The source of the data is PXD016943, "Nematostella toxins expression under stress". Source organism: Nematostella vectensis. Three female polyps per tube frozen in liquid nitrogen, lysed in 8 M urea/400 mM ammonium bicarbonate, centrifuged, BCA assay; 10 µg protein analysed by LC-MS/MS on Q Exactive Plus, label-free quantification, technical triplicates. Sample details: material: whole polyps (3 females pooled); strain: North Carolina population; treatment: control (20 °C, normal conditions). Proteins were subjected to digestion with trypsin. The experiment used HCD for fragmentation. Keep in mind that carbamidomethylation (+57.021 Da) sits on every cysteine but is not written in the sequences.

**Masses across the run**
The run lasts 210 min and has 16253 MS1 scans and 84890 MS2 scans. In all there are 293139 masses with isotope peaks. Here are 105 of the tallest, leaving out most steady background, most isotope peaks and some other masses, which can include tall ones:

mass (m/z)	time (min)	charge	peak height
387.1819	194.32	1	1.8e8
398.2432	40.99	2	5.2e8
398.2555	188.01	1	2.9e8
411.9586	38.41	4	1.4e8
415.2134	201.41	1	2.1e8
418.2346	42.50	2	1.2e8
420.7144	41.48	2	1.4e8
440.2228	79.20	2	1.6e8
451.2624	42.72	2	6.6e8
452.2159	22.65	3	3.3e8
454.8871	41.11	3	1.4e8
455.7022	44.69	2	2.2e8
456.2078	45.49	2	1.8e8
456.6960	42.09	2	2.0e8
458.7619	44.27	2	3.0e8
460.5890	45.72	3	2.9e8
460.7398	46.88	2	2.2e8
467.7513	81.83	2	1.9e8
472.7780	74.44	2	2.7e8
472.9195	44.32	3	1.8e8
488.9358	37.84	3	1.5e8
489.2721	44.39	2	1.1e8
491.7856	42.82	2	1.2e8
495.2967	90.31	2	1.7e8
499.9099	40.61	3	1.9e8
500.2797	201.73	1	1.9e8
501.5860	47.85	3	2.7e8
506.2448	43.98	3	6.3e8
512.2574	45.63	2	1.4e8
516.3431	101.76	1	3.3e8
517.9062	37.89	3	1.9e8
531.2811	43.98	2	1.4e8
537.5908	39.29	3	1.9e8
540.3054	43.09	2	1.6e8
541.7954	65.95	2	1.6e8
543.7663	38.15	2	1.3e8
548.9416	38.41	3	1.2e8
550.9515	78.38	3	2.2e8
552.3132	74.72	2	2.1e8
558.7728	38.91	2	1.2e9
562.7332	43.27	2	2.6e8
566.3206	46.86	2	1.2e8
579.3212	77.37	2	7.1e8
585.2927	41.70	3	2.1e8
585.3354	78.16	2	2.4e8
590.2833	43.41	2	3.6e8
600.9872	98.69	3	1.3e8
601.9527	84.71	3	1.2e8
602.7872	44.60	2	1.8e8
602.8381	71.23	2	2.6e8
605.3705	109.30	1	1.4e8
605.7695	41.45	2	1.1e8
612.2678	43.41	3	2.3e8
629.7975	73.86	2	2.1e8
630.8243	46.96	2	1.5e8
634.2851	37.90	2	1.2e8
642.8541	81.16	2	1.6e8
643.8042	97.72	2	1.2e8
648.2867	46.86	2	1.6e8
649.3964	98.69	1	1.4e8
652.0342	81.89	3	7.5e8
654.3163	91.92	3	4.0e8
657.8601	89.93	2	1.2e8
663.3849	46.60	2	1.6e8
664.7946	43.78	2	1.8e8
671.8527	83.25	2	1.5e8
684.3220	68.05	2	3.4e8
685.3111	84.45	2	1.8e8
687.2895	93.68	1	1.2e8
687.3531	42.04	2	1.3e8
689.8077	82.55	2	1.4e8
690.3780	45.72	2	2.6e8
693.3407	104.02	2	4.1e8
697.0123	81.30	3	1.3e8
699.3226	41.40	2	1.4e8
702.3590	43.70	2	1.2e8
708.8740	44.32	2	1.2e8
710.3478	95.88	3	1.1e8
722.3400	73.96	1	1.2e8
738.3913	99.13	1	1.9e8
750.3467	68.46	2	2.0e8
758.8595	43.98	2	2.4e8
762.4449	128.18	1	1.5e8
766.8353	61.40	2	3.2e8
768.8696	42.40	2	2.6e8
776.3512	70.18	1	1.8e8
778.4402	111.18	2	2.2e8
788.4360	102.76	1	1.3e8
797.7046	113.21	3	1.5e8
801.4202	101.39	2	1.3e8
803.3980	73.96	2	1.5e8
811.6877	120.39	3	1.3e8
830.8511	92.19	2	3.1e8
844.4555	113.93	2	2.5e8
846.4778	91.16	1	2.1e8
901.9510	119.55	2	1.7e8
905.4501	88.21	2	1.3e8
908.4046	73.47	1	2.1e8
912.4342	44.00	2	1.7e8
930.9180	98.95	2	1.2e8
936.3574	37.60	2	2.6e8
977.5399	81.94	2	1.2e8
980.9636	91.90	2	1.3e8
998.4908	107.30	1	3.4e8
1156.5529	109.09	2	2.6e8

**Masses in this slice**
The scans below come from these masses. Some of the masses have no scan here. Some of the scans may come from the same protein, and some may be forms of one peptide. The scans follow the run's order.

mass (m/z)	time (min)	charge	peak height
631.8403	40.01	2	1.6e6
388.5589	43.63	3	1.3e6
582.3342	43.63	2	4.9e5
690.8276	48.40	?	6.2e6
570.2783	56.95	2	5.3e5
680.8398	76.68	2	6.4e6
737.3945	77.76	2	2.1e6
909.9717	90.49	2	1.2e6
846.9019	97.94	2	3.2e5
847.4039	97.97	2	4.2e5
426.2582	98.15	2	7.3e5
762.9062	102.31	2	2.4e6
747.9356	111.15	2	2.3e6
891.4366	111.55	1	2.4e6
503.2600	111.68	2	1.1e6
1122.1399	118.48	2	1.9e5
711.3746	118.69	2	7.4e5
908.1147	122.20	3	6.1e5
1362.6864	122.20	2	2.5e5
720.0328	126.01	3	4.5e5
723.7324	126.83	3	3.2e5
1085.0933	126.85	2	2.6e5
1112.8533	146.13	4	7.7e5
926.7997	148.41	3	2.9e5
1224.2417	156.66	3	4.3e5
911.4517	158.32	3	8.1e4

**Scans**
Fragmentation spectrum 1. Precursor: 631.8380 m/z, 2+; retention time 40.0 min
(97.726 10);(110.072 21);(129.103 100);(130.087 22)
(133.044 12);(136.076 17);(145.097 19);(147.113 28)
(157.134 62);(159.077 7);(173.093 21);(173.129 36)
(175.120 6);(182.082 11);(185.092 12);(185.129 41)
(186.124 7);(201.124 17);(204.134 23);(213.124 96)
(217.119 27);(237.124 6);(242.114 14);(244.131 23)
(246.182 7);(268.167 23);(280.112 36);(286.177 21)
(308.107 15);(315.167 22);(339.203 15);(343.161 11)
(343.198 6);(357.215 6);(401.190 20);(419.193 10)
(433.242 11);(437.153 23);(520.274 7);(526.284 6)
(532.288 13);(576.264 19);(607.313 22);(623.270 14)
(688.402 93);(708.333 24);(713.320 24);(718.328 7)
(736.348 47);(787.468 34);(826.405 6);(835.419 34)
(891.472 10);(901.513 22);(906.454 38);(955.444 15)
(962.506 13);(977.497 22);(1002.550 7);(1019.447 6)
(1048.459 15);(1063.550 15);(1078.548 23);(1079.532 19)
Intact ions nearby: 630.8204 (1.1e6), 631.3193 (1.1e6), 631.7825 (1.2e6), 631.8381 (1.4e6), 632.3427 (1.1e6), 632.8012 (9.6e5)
Assignment: AITAAVESSGQTK - 0.99
Source protein: Major vault protein (NEMVEDRAFT_v1g238247, A7RH80)
Explained peaks: 147.113: y1, 433.242: y4, 520.274: y5, 736.348: y7, 835.419: y8, 906.454: y9, 977.497: y10, 1078.548: y11, 185.129: b2, 286.177: b3, 357.215: b4, 129.103: y1-H2O, 130.087: y1-NH3, 268.167: b3-H2O, 339.203: b4-H2O, 157.134: a2, 244.131: internal TAA, 343.198: internal TAAV

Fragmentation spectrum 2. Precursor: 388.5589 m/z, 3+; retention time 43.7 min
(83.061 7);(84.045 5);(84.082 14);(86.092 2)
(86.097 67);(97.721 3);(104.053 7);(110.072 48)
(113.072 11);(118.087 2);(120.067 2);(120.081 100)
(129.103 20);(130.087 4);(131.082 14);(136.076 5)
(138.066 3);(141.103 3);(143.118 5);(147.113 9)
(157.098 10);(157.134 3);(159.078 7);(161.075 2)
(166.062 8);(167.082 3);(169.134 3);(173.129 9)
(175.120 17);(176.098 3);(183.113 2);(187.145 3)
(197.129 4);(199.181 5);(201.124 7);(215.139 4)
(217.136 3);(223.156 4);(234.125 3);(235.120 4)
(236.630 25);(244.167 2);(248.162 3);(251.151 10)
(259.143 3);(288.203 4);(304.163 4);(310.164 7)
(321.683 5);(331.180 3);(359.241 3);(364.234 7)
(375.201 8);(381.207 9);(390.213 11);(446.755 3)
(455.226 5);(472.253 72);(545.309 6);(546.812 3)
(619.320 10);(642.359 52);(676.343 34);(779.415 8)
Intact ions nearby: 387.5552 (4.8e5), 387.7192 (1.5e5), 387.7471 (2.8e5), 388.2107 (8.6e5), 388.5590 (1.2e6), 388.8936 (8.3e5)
Assignment: ASIIHPGEAIR - 0.99
Source protein: Major vault protein (NEMVEDRAFT_v1g238247, A7RH80)
Explained peaks: 175.120: y1, 288.203: y2, 359.241: y3, 545.309: y5, 642.359: y6, 321.683: y6^2+, 779.415: y7, 390.213: y7^2+, 446.755: y8^2+, 546.812: y10^2+, 159.078: b2, 381.207: y7-H2O^2+, 131.082: a2, 244.167: a3, 364.234: internal IIH, 84.045: Imm-E-H2O, 86.097: Imm-L/I, 110.072: Imm-H
Probably co-isolated: VGFPAER [z=2] - 157.098: b2, 304.163: y2, 375.201: y3, 472.253: y4, 619.320: y5, 676.343: y6

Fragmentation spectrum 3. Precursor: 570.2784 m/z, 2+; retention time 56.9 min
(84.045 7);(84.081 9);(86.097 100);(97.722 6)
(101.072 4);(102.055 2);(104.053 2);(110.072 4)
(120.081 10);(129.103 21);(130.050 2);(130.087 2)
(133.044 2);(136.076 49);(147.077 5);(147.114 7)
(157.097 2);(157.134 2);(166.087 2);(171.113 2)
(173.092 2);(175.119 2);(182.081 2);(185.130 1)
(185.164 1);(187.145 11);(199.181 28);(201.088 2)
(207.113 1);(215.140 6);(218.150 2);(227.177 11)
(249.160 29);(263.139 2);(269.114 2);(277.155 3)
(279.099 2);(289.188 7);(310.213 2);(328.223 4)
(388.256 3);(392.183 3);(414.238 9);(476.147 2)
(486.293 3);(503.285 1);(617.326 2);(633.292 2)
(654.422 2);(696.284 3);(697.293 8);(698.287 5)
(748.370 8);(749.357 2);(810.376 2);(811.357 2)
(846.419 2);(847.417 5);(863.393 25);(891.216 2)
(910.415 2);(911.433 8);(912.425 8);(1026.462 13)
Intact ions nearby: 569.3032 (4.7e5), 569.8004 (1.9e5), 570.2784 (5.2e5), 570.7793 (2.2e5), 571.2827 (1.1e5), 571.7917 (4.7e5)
Assignment: IYDMNDVAAK - 0.99
Source protein: DUF1907 domain-containing protein (NEMVEDRAFT_v1g110650, A7SA42)
Explained peaks: 147.114: y1, 218.150: y2, 289.188: y3, 388.256: y4, 503.285: y5, 617.326: y6, 748.370: y7, 863.393: y8, 1026.462: y9, 277.155: b2, 392.183: b3, 129.103: y1-H2O, 130.087: y1-NH3, 249.160: a2, 171.113: internal VA, 279.099: internal YD, 476.147: internal DMND, 84.081: Imm-K-NH3, 86.097: Imm-L/I, 104.053: Imm-M, 136.076: Imm-Y

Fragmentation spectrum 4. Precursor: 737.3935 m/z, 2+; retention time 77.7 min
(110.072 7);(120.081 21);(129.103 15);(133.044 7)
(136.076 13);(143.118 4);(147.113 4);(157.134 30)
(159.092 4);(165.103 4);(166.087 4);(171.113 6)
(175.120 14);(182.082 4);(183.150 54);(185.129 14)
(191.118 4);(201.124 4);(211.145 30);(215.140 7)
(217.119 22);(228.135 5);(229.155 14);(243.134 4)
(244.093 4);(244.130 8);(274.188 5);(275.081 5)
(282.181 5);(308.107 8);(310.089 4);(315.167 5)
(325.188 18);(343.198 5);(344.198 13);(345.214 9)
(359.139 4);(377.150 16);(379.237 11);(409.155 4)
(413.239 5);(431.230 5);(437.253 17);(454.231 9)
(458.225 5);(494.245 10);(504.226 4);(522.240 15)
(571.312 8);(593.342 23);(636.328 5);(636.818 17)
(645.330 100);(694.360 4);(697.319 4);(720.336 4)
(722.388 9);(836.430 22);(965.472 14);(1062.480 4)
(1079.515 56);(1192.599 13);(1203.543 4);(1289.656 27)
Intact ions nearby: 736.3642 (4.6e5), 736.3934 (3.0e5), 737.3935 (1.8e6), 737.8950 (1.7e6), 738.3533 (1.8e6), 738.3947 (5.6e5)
Assignment: AIPLNENEGVYVR - 0.99
Source protein: Major vault protein (NEMVEDRAFT_v1g238247, A7RH80)
Explained peaks: 175.120: y1, 274.188: y2, 437.253: y3, 593.342: y5, 722.388: y6, 836.430: y7, 965.472: y8, 1079.515: y9, 1192.599: y10, 1289.656: y11, 645.330: y11^2+, 185.129: b2, 282.181: b3, 1062.480: y9-NH3, 636.328: y11-H2O^2+, 636.818: y11-NH3^2+, 157.134: a2, 183.150: internal IP-CO, 211.145: internal IP, 228.135: internal LN, 244.093: internal NE, 325.188: internal PLN, 454.231: internal PLNE, 697.319: internal PLNENE, 136.076: Imm-Y

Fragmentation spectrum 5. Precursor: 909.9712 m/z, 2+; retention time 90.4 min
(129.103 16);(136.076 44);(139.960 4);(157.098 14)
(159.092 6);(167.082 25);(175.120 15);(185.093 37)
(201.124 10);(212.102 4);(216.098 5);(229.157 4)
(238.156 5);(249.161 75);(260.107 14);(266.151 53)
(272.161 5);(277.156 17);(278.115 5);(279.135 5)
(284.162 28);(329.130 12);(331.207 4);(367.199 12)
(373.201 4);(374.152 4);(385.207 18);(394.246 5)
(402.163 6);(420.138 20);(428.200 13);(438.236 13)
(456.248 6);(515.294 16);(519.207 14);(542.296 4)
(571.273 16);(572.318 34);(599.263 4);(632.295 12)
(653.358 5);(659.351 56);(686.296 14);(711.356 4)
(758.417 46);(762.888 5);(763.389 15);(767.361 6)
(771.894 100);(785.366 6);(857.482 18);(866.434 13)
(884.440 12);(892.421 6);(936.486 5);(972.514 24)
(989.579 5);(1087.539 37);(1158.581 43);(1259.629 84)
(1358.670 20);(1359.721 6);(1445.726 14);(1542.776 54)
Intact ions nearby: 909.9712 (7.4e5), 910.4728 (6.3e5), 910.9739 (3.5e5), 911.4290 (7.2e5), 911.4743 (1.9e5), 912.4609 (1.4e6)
Assignment: YIPSVTADDVVSGPSGVR - 0.99
Source protein: L-2-hydroxyglutarate dehydrogenase, mitochondrial (v1g172254, A7SMW7)
Explained peaks: 175.120: y1, 331.207: y3, 515.294: y5, 572.318: y6, 659.351: y7, 758.417: y8, 857.482: y9, 972.514: y10, 1087.539: y11, 1158.581: y12, 1259.629: y13, 1445.726: y15, 1542.776: y16, 771.894: y16^2+, 277.156: b2, 571.273: y12-NH3^2+, 762.888: y16-H2O^2+, 763.389: y16-NH3^2+, 542.296: b5-H2O, 249.161: a2, 129.103: internal GV-CO, 157.098: internal GV, 167.082: internal PS-H2O, 185.093: internal PS, 201.124: internal VT, 266.151: internal PSV-H2O, 272.161: internal VTA, 284.162: internal PSV, 385.207: internal PSVT, 456.248: internal PSVTA, 136.076: Imm-Y

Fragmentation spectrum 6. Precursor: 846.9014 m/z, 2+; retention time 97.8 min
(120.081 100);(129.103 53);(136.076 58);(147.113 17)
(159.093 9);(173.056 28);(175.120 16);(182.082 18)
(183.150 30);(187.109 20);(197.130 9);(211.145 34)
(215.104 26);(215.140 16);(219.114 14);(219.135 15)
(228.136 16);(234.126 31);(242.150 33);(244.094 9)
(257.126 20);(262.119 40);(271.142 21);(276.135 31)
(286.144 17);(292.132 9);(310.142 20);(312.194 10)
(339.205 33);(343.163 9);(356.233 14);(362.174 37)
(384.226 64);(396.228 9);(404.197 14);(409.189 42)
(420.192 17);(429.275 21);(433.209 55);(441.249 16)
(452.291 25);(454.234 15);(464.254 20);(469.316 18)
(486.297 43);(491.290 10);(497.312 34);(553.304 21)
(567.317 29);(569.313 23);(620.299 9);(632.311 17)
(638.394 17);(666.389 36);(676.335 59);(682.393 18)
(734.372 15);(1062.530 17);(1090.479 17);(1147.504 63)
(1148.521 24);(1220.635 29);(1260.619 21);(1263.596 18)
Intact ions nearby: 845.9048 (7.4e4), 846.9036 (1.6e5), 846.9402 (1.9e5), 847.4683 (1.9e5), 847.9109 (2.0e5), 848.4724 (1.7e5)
Assignment: DVFAIGDCNNTPEIK - 0.99
Source protein: Ferroptosis suppressor protein 1 (NEMVEDRAFT_v1g162458, A7RTD8)
Explained peaks: 147.113: y1, 486.297: y4, 1090.479: y9, 1147.504: y10, 215.104: b2, 362.174: b3, 433.209: b4, 129.103: y1-H2O, 187.109: a2, 242.150: internal AIG, 286.144: internal IGD, 120.081: Imm-F

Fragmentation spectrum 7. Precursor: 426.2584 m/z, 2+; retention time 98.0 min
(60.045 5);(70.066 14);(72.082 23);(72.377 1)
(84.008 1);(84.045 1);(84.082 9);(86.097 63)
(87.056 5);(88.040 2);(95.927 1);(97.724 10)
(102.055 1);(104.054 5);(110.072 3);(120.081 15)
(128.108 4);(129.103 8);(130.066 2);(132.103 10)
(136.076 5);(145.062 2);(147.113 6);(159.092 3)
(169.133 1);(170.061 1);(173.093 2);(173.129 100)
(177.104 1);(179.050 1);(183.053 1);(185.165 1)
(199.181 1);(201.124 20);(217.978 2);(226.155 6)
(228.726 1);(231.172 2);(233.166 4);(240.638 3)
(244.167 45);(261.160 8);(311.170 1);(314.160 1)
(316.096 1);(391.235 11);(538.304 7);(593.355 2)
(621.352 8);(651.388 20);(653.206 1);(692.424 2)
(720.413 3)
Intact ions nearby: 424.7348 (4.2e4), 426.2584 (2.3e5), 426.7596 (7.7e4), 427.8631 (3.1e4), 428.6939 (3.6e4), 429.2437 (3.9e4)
Assignment: SILFFPK - 0.98
Source protein: Aminopeptidase P N-terminal domain-containing protein (NEMVEDRAFT_v1g142555, A7T220)
Explained peaks: 147.113: y1, 244.167: y2, 391.235: y3, 538.304: y4, 651.388: y5, 201.124: b2, 129.103: y1-H2O, 226.155: y2-H2O, 60.045: a1, 173.129: a2, 233.166: internal LF-CO, 261.160: internal LF, 70.066: Imm-P, 84.082: Imm-K-NH3, 86.097: Imm-L/I, 120.081: Imm-F

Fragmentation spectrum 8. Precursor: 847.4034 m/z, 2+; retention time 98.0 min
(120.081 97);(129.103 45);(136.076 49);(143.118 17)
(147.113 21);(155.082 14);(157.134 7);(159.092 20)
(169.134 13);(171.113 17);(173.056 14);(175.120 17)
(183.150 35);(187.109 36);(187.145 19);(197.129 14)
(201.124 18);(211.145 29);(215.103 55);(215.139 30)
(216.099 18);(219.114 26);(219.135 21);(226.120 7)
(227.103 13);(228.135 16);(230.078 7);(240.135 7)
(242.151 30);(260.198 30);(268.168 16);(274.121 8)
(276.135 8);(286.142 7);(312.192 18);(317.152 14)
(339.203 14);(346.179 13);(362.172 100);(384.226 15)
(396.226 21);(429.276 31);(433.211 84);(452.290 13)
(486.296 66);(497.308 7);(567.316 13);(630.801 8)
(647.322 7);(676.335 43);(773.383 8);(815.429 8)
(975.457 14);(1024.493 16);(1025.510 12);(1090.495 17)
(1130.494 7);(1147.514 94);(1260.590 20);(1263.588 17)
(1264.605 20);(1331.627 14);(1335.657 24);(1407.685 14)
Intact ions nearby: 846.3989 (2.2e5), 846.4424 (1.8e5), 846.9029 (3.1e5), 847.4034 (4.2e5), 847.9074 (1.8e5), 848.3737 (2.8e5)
Assignment: DVFAIGDCNNTPEIK as its M+1 isotope - 0.99
Source protein: Ferroptosis suppressor protein 1 (NEMVEDRAFT_v1g162458, A7RTD8)
Explained peaks: 147.113: y1, 260.198: y2, 486.296: y4, 815.429: y7, 975.457: y8, 1090.495: y9, 1147.514: y10, 1260.590: y11, 630.801: y11^2+, 1331.627: y12, 215.103: b2, 362.172: b3, 433.211: b4, 129.103: y1-H2O, 1130.494: y10-NH3, 187.109: a2, 143.118: internal IG-CO, 171.113: internal IG, 173.056: internal GD, 216.099: internal NT, 219.114: internal FA, 227.103: internal PE, 242.151: internal AIG, 286.142: internal IGD, 120.081: Imm-F

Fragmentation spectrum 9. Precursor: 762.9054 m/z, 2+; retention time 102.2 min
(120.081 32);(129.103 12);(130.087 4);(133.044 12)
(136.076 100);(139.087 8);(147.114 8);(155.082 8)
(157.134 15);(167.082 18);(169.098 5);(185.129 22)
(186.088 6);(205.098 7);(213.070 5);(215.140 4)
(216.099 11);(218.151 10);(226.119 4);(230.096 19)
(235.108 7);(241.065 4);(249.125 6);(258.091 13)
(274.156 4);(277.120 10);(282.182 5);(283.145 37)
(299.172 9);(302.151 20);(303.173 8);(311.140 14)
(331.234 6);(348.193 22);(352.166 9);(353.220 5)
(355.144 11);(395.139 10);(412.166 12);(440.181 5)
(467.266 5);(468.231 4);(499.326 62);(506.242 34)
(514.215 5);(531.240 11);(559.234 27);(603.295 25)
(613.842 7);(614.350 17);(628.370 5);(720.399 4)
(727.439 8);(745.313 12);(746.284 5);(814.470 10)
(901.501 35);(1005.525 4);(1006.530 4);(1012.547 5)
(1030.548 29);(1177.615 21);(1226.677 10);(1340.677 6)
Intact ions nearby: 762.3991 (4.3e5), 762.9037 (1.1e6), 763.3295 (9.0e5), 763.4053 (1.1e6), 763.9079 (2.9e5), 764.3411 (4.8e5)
Assignment: LAYFESSIDPALAK - 0.99
Source protein: Major vault protein (NEMVEDRAFT_v1g238247, A7RH80)
Explained peaks: 147.114: y1, 218.151: y2, 331.234: y3, 499.326: y5, 614.350: y6, 727.439: y7, 814.470: y8, 901.501: y9, 1030.548: y10, 1177.615: y11, 1340.677: y12, 185.129: b2, 348.193: b3, 129.103: y1-H2O, 130.087: y1-NH3, 157.134: a2, 169.098: internal PA, 235.108: internal AY, 249.125: internal FE-CO, 277.120: internal FE, 282.182: internal PAL, 283.145: internal YF-CO, 311.140: internal YF, 353.220: internal PALA, 440.181: internal YFE, 120.081: Imm-F, 136.076: Imm-Y

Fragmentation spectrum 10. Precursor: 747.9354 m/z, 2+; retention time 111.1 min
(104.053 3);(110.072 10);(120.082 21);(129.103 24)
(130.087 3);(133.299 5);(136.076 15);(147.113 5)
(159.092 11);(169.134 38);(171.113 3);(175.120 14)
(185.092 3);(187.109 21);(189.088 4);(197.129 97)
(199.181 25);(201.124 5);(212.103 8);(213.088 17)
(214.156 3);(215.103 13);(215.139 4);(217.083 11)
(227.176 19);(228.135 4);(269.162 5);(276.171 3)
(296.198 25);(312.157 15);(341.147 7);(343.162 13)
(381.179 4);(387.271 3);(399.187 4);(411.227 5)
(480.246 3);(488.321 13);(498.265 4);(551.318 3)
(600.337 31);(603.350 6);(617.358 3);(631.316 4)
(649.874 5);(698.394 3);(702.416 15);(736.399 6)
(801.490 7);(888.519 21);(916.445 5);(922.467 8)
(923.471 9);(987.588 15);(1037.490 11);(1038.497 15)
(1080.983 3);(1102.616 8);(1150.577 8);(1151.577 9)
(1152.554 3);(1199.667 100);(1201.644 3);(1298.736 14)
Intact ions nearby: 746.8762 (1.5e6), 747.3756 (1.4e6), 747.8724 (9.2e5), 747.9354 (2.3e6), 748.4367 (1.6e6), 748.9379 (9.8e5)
Assignment: LGHLSVEEIKITR - 0.30
Source protein: G-protein coupled receptors family 1 profile domain-containing protein (NEMVEDRAFT_v1g111229, A7SAM1), if the peptide is right
Explained peaks: 175.120: y1, 276.171: y2, 888.519: y7, 987.588: y8, 171.113: b2, 736.399: b7, 110.072: Imm-H

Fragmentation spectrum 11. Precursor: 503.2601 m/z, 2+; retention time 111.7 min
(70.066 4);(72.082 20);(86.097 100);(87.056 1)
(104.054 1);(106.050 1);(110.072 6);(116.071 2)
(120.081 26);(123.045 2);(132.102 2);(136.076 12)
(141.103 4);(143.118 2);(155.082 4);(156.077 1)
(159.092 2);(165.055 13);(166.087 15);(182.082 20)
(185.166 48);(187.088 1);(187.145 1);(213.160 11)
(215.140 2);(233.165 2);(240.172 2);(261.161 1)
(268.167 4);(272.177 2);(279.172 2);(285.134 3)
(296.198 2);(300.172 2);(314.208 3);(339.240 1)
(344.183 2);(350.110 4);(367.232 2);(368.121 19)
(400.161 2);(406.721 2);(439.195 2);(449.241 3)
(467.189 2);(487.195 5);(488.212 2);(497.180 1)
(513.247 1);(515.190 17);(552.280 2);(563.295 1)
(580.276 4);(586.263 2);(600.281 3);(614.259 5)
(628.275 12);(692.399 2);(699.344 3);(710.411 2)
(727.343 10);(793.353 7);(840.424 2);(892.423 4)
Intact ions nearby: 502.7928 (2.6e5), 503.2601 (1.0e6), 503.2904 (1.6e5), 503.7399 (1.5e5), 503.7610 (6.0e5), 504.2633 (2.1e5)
Assignment: unidentified

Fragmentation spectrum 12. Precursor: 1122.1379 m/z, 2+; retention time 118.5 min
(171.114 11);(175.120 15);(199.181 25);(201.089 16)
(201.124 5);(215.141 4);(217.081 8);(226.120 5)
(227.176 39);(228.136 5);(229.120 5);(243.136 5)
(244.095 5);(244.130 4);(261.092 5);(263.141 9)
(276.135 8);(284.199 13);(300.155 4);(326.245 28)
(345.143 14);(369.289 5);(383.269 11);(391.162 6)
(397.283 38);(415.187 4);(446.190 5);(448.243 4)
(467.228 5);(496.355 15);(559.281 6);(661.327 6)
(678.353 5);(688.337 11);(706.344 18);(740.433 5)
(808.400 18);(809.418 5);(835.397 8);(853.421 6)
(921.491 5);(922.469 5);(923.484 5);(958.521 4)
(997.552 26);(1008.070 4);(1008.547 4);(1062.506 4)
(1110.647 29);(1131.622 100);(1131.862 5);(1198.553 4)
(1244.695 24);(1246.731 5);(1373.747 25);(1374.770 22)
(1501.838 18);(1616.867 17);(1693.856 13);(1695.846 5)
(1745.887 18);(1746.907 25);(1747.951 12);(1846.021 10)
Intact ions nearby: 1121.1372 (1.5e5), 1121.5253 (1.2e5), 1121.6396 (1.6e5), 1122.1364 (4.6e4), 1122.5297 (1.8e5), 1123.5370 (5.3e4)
Assignment: LIVAVEDKEIPLLNNLYER as its M+2 isotope - 0.99
Source protein: L-2-hydroxyglutarate dehydrogenase, mitochondrial (v1g172254, A7SMW7)
Explained peaks: 175.120: y1, 467.228: y3, 808.400: y6, 921.491: y7, 1131.622: y9, 1244.695: y10, 1373.747: y11, 1501.838: y12, 1616.867: y13, 1745.887: y14, 958.521: y16^2+, 227.176: b2, 326.245: b3, 397.283: b4, 496.355: b5, 740.433: b7, 997.552: b9, 1110.647: b10, 199.181: a2, 369.289: a4, 171.114: internal VA, 201.124: internal VE-CO, 215.141: internal EI-CO, 228.136: internal LN, 229.120: internal VE, 243.136: internal EI, 244.130: internal DK, 284.199: internal IVA, 300.155: internal AVE, 383.269: internal IVAV, 415.187: internal AVED

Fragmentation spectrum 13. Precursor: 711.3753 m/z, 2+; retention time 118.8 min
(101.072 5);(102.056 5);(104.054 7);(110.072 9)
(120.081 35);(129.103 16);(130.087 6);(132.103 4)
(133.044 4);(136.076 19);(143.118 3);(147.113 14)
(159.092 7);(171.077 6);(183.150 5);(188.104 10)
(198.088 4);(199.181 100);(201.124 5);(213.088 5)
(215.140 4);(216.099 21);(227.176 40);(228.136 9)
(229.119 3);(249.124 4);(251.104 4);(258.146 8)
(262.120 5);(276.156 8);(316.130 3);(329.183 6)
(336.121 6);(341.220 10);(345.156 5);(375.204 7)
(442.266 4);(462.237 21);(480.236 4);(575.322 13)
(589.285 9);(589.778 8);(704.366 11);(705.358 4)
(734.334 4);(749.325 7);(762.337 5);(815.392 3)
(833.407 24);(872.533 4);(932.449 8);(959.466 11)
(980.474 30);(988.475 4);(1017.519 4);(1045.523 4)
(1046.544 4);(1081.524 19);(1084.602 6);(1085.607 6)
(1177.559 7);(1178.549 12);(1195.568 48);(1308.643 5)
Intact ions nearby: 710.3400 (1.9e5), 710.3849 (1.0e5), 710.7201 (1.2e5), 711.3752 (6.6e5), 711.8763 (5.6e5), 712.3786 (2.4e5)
Assignment: LLNTFEELWEK - 0.99
Source protein: Major vault protein (NEMVEDRAFT_v1g238247, A7RH80)
Explained peaks: 147.113: y1, 276.156: y2, 462.237: y3, 575.322: y4, 704.366: y5, 833.407: y6, 980.474: y7, 1081.524: y8, 1195.568: y9, 1308.643: y10, 227.176: b2, 341.220: b3, 442.266: b4, 129.103: y1-H2O, 130.087: y1-NH3, 258.146: y2-H2O, 815.392: y6-H2O, 1177.559: y9-H2O, 1178.549: y9-NH3, 589.285: y9-H2O^2+, 589.778: y9-NH3^2+, 199.181: a2, 188.104: internal NT-CO, 198.088: internal NT-H2O, 216.099: internal NT, 228.136: internal LN, 249.124: internal TF, 316.130: internal WE, 329.183: internal LNT, 102.056: Imm-E, 120.081: Imm-F, 159.092: Imm-W

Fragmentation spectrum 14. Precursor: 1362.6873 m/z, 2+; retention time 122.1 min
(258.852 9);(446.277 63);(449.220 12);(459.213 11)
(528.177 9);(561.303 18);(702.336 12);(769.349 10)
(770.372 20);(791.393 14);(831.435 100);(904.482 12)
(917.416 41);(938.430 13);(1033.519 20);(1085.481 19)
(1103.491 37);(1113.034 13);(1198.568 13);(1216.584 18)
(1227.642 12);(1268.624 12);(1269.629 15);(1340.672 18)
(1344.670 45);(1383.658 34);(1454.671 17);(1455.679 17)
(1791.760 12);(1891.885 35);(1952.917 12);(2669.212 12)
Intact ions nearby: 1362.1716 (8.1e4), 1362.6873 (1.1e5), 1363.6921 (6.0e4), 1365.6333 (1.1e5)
Assignment: AQALDRDGNLVDDFVFDGGVGEIGSR as its M+2 isotope - 0.60
Source protein: L-2-hydroxyglutarate dehydrogenase, mitochondrial (v1g172254, A7SMW7), if the peptide is right
Explained peaks: 561.303: y5, 831.435: y9, 1454.671: y14, 1952.917: y19, 770.372: b7, 1268.624: b12, 1383.658: b13, 1891.885: b17, 1269.629: b12 isotope, 1455.679: y14 isotope

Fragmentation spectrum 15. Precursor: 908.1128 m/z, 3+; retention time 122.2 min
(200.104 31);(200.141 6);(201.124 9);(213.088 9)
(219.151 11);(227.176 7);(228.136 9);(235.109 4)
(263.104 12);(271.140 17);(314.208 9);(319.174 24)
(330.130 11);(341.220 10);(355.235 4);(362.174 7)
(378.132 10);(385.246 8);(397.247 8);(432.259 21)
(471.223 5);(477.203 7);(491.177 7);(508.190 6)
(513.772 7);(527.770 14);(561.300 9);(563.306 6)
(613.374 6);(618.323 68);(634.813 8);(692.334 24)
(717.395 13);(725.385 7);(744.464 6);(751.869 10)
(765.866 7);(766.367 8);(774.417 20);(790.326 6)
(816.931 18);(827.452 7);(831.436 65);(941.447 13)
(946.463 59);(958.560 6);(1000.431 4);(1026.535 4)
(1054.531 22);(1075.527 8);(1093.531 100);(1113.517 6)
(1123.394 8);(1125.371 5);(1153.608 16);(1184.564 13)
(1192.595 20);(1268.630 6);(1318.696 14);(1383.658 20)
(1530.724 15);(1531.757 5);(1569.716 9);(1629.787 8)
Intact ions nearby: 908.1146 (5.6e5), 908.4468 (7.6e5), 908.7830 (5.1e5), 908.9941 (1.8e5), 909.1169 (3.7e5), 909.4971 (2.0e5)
Assignment: AQALDRDGNLVDDFVFDGGVGEIGSR - 0.99
Source protein: L-2-hydroxyglutarate dehydrogenase, mitochondrial (v1g172254, A7SMW7)
Explained peaks: 319.174: y3, 432.259: y4, 561.300: y5, 618.323: y6, 717.395: y7, 774.417: y8, 831.436: y9, 946.463: y10, 1093.531: y11, 1192.595: y12, 1569.716: y15, 200.104: b2, 271.140: b3, 941.447: b9, 471.223: b9^2+, 1054.531: b10, 527.770: b10^2+, 1153.608: b11, 1268.630: b12, 634.813: b12^2+, 1383.658: b13, 692.334: b13^2+, 1530.724: b14, 765.866: b14^2+, 1629.787: b15, 1075.527: y11-H2O, 1026.535: a10, 200.141: internal NL-CO, 228.136: internal NL, 235.109: internal DF-CO, 263.104: internal DF, 330.130: internal VDD, 362.174: internal DFV, 378.132: internal DDF, 477.203: internal VDDF, 766.367: b14^2+ isotope

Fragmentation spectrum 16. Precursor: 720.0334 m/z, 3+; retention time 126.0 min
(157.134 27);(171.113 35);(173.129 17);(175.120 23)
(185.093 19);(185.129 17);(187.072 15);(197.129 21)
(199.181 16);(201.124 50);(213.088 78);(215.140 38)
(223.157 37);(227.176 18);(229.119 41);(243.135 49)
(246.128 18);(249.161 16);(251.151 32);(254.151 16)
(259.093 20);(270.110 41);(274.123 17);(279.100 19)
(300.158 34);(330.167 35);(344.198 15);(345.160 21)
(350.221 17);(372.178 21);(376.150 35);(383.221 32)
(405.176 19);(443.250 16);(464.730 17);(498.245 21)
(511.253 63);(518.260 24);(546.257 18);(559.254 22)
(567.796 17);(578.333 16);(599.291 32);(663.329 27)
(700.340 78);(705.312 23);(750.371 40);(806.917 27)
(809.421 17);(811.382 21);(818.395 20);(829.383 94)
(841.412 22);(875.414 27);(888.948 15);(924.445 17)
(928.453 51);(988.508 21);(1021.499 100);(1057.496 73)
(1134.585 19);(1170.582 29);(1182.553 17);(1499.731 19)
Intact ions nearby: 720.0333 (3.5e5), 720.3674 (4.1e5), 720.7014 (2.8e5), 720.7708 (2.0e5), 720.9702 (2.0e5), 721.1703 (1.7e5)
Assignment: LGPDYITDLLEVETTDHAR - 0.99
Source protein: Major vault protein (NEMVEDRAFT_v1g238247, A7RH80)
Explained peaks: 175.120: y1, 383.221: y3, 498.245: y4, 599.291: y5, 700.340: y6, 829.383: y7, 928.453: y8, 464.730: y8^2+, 1057.496: y9, 1170.582: y10, 1499.731: y13, 750.371: y13^2+, 806.917: y14^2+, 663.329: y17^3+, 171.113: b2, 546.257: b5, 875.414: b8, 988.508: b9, 811.382: y7-H2O, 518.260: a5, 270.110: internal GPD, 330.167: internal ITD, 376.150: internal PDY, 443.250: internal ITDL, 705.312: internal PDYITD

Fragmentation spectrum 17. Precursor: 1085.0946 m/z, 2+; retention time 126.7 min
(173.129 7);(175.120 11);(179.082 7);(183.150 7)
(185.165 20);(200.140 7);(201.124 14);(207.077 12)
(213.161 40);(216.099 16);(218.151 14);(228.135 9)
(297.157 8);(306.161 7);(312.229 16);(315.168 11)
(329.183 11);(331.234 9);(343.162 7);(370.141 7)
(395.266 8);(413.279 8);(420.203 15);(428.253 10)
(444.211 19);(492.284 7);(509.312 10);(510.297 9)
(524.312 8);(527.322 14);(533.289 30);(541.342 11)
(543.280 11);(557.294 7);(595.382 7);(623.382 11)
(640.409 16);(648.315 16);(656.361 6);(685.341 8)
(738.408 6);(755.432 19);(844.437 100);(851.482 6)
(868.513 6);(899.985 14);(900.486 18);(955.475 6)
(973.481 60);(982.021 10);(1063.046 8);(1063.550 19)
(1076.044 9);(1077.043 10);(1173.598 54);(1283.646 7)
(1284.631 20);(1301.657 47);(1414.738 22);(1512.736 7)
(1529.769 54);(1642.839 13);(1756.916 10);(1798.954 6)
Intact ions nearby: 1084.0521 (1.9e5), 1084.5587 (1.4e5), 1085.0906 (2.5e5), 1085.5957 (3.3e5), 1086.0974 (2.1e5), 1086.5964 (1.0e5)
Assignment: LVVTNIDIQSIEPVDLNMR - 0.99
Source protein: Major vault protein (NEMVEDRAFT_v1g238247, A7RH80)
Explained peaks: 175.120: y1, 306.161: y2, 420.203: y3, 533.289: y4, 648.315: y5, 844.437: y7, 973.481: y8, 1173.598: y10, 1301.657: y11, 1414.738: y12, 1529.769: y13, 1642.839: y14, 213.161: b2, 312.229: b3, 413.279: b4, 527.322: b5, 640.409: b6, 755.432: b7, 868.513: b8, 955.475: y8-H2O, 1283.646: y11-H2O, 1284.631: y11-NH3, 1512.736: y13-NH3, 395.266: b4-H2O, 509.312: b5-H2O, 510.297: b5-NH3, 623.382: b6-NH3, 738.408: b7-NH3, 851.482: b8-NH3, 185.165: a2, 173.129: internal VT-CO, 200.140: internal NI-CO, 201.124: internal VT, 216.099: internal TN, 228.135: internal NI, 297.157: internal VTN-H2O, 315.168: internal VTN, 329.183: internal TNI, 343.162: internal NID, 428.253: internal VTNI, 444.211: internal TNID

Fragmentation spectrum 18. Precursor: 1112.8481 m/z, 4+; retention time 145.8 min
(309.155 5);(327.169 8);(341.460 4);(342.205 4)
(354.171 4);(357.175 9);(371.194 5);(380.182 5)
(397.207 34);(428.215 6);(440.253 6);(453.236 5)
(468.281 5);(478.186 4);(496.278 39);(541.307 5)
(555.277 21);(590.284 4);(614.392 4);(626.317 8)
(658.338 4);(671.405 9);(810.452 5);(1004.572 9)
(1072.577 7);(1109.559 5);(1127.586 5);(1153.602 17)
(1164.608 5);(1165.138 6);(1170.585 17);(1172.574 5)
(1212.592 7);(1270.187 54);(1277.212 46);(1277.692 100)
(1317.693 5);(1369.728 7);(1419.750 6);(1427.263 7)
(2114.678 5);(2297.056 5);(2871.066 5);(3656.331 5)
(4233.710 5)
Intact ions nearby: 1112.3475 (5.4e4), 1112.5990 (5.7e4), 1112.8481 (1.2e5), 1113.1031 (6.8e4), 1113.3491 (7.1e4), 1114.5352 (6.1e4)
Assignment: not identified

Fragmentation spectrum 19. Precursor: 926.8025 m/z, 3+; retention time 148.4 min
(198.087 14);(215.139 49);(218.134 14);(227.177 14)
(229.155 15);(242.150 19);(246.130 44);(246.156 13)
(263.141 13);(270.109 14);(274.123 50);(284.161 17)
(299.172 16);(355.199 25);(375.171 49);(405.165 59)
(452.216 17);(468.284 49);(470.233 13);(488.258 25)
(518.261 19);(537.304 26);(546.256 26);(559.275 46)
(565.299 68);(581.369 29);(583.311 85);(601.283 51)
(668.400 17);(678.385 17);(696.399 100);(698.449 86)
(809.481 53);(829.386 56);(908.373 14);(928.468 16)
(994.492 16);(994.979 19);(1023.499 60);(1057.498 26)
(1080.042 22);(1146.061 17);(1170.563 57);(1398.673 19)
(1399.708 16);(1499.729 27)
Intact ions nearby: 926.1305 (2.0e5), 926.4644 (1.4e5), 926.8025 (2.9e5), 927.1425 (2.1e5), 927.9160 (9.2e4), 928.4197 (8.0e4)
Assignment: TICLMLGPDYITDLLEVETTDHAR as its M+2 isotope - 0.90
Source protein: Major vault protein (NEMVEDRAFT_v1g238247, A7RH80)
Explained peaks: 246.156: y2, 829.386: y7, 1057.498: y9, 1170.563: y10, 1398.673: y12, 1499.729: y13, 994.492: y17^2+, 215.139: b2, 375.171: b3, 488.258: b4, 601.283: b5-H2O, 270.109: internal GPD, 405.165: internal CLM

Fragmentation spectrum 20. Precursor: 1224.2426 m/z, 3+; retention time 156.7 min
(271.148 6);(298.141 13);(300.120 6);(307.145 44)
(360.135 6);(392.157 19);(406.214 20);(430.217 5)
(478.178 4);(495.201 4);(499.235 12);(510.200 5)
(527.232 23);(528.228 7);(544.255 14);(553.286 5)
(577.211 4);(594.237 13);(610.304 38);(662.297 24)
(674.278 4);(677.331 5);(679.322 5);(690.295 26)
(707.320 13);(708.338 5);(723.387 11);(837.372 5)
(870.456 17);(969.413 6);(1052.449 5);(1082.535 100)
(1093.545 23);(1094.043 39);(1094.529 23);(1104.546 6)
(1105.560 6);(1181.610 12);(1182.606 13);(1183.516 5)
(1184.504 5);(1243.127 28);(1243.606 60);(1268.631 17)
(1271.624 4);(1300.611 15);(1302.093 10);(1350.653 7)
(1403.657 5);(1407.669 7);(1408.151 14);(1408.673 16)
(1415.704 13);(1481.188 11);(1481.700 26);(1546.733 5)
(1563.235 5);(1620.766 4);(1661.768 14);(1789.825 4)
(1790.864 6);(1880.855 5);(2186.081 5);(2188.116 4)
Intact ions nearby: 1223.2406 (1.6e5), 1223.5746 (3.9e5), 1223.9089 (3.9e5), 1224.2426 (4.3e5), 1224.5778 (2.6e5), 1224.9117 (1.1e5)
Assignment: IAMNNYFDVDPSDPEAVKDMFSVPDFIGFVCK as its M+3 isotope - 0.99
Source protein: Major vault protein (NEMVEDRAFT_v1g238247, A7RH80)
Explained peaks: 307.145: y2, 406.214: y3, 553.286: y4, 610.304: y5, 723.387: y6, 870.456: y7, 1082.535: y9, 1181.610: y10, 1268.631: y11, 1415.704: y12, 1546.733: y13, 1661.768: y14, 2186.081: y19, 1093.545: y19^2+, 1300.611: y23^2+, 1407.669: y25^2+, 1481.188: y26^2+, 430.217: b4, 544.255: b5, 707.320: b6, 969.413: b8, 1183.516: b10, 527.232: b5-NH3, 690.295: b6-NH3, 837.372: b7-NH3, 679.322: a6, 298.141: internal PEA, 300.120: internal DPS, 360.135: internal MNN, 392.157: internal NNY, 677.331: internal PDFIGF, 1094.043: y19^2+ isotope, 1182.606: y10 isotope, 1481.700: y26^2+ isotope

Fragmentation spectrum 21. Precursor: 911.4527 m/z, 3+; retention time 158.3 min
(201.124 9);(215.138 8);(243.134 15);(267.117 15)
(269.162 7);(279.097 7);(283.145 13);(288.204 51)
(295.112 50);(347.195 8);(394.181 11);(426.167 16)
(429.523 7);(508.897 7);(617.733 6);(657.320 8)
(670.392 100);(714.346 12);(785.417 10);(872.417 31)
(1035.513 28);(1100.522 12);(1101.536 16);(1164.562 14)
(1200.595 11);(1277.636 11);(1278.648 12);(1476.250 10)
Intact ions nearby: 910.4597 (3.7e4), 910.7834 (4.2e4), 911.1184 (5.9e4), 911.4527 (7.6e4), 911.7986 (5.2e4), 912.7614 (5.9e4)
Assignment: FYDMSAPLVCLGVLESYDPGLDLR as its M+2 isotope - 0.90
Source protein: DUF1907 domain-containing protein (NEMVEDRAFT_v1g110650, A7SA42)
Explained peaks: 288.204: y2, 670.392: y6, 785.417: y7, 1035.513: y9, 1164.562: y10, 1277.636: y11, 426.167: b3, 283.145: a2, 215.138: internal LE-CO, 243.134: internal LE, 279.097: internal YD, 1278.648: y11 isotope

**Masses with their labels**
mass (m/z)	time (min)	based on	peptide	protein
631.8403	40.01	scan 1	AITAAVESSGQTK	Major vault protein (A7RH80)
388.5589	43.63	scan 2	ASIIHPGEAIR	Major vault protein (A7RH80)
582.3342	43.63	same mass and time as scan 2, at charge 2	ASIIHPGEAIR	Major vault protein (A7RH80)
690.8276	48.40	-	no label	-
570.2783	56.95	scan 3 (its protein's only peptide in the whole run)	IYDMNDVAAK	DUF1907 domain-containing protein (A7SA42) (rests on one peptide)
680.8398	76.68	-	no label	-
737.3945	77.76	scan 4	AIPLNENEGVYVR	Major vault protein (A7RH80)
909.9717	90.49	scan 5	YIPSVTADDVVSGPSGVR	v1g172254
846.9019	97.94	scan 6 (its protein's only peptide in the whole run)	DVFAIGDCNNTPEIK	Ferroptosis suppressor protein 1 (A7RTD8) (rests on one peptide)
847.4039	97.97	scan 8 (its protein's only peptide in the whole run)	DVFAIGDCNNTPEIK as its M+1 isotope	Ferroptosis suppressor protein 1 (A7RTD8) (rests on one peptide)
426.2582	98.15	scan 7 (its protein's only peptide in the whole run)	SILFFPK	Aminopeptidase P N-terminal domain-containing protein (A7T220) (rests on one peptide)
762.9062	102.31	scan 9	LAYFESSIDPALAK	Major vault protein (A7RH80)
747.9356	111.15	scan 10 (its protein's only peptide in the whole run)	LGHLSVEEIKITR (only a guess)	G-protein coupled receptors family 1 profile domain-containing protein (A7SAM1), if the peptide is right (rests on one peptide)
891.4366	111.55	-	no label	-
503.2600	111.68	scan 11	no label	-
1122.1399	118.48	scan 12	LIVAVEDKEIPLLNNLYER as its M+2 isotope	v1g172254
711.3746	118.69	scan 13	LLNTFEELWEK	Major vault protein (A7RH80)
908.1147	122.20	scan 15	AQALDRDGNLVDDFVFDGGVGEIGSR	v1g172254
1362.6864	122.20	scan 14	AQALDRDGNLVDDFVFDGGVGEIGSR as its M+2 isotope (uncertain)	v1g172254, if the peptide is right
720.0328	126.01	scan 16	LGPDYITDLLEVETTDHAR	Major vault protein (A7RH80)
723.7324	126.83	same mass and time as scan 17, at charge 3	LVVTNIDIQSIEPVDLNMR	Major vault protein (A7RH80)
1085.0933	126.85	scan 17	LVVTNIDIQSIEPVDLNMR	Major vault protein (A7RH80)
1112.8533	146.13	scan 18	no label	-
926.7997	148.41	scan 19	TICLMLGPDYITDLLEVETTDHAR as its M+2 isotope	Major vault protein (A7RH80)
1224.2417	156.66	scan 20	IAMNNYFDVDPSDPEAVKDMFSVPDFIGFVCK as its M+3 isotope	Major vault protein (A7RH80)
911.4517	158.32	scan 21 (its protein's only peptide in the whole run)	FYDMSAPLVCLGVLESYDPGLDLR as its M+2 isotope	DUF1907 domain-containing protein (A7SA42) (rests on one peptide)

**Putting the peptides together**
- Scans 1, 2, 4, 9, 13, 16, 17, 19 and 20: 9 peptides of Major vault protein (NEMVEDRAFT_v1g238247, A7RH80). These scans cover residues 177-187, 392-404, 421-431, 455-468, 592-615, 620-651, 701-719 and 779-791 of its 979 residues.
- Scans 3 and 21: 2 peptides of DUF1907 domain-containing protein (NEMVEDRAFT_v1g110650, A7SA42). These scans cover residues 58-67 and 216-239 of its 285 residues.
- Scans 5, 12 and 15: 3 peptides of L-2-hydroxyglutarate dehydrogenase, mitochondrial (v1g172254, A7SMW7). These scans cover residues 128-146 and 381-424 of its 456 residues. Scan 14 may belong here too.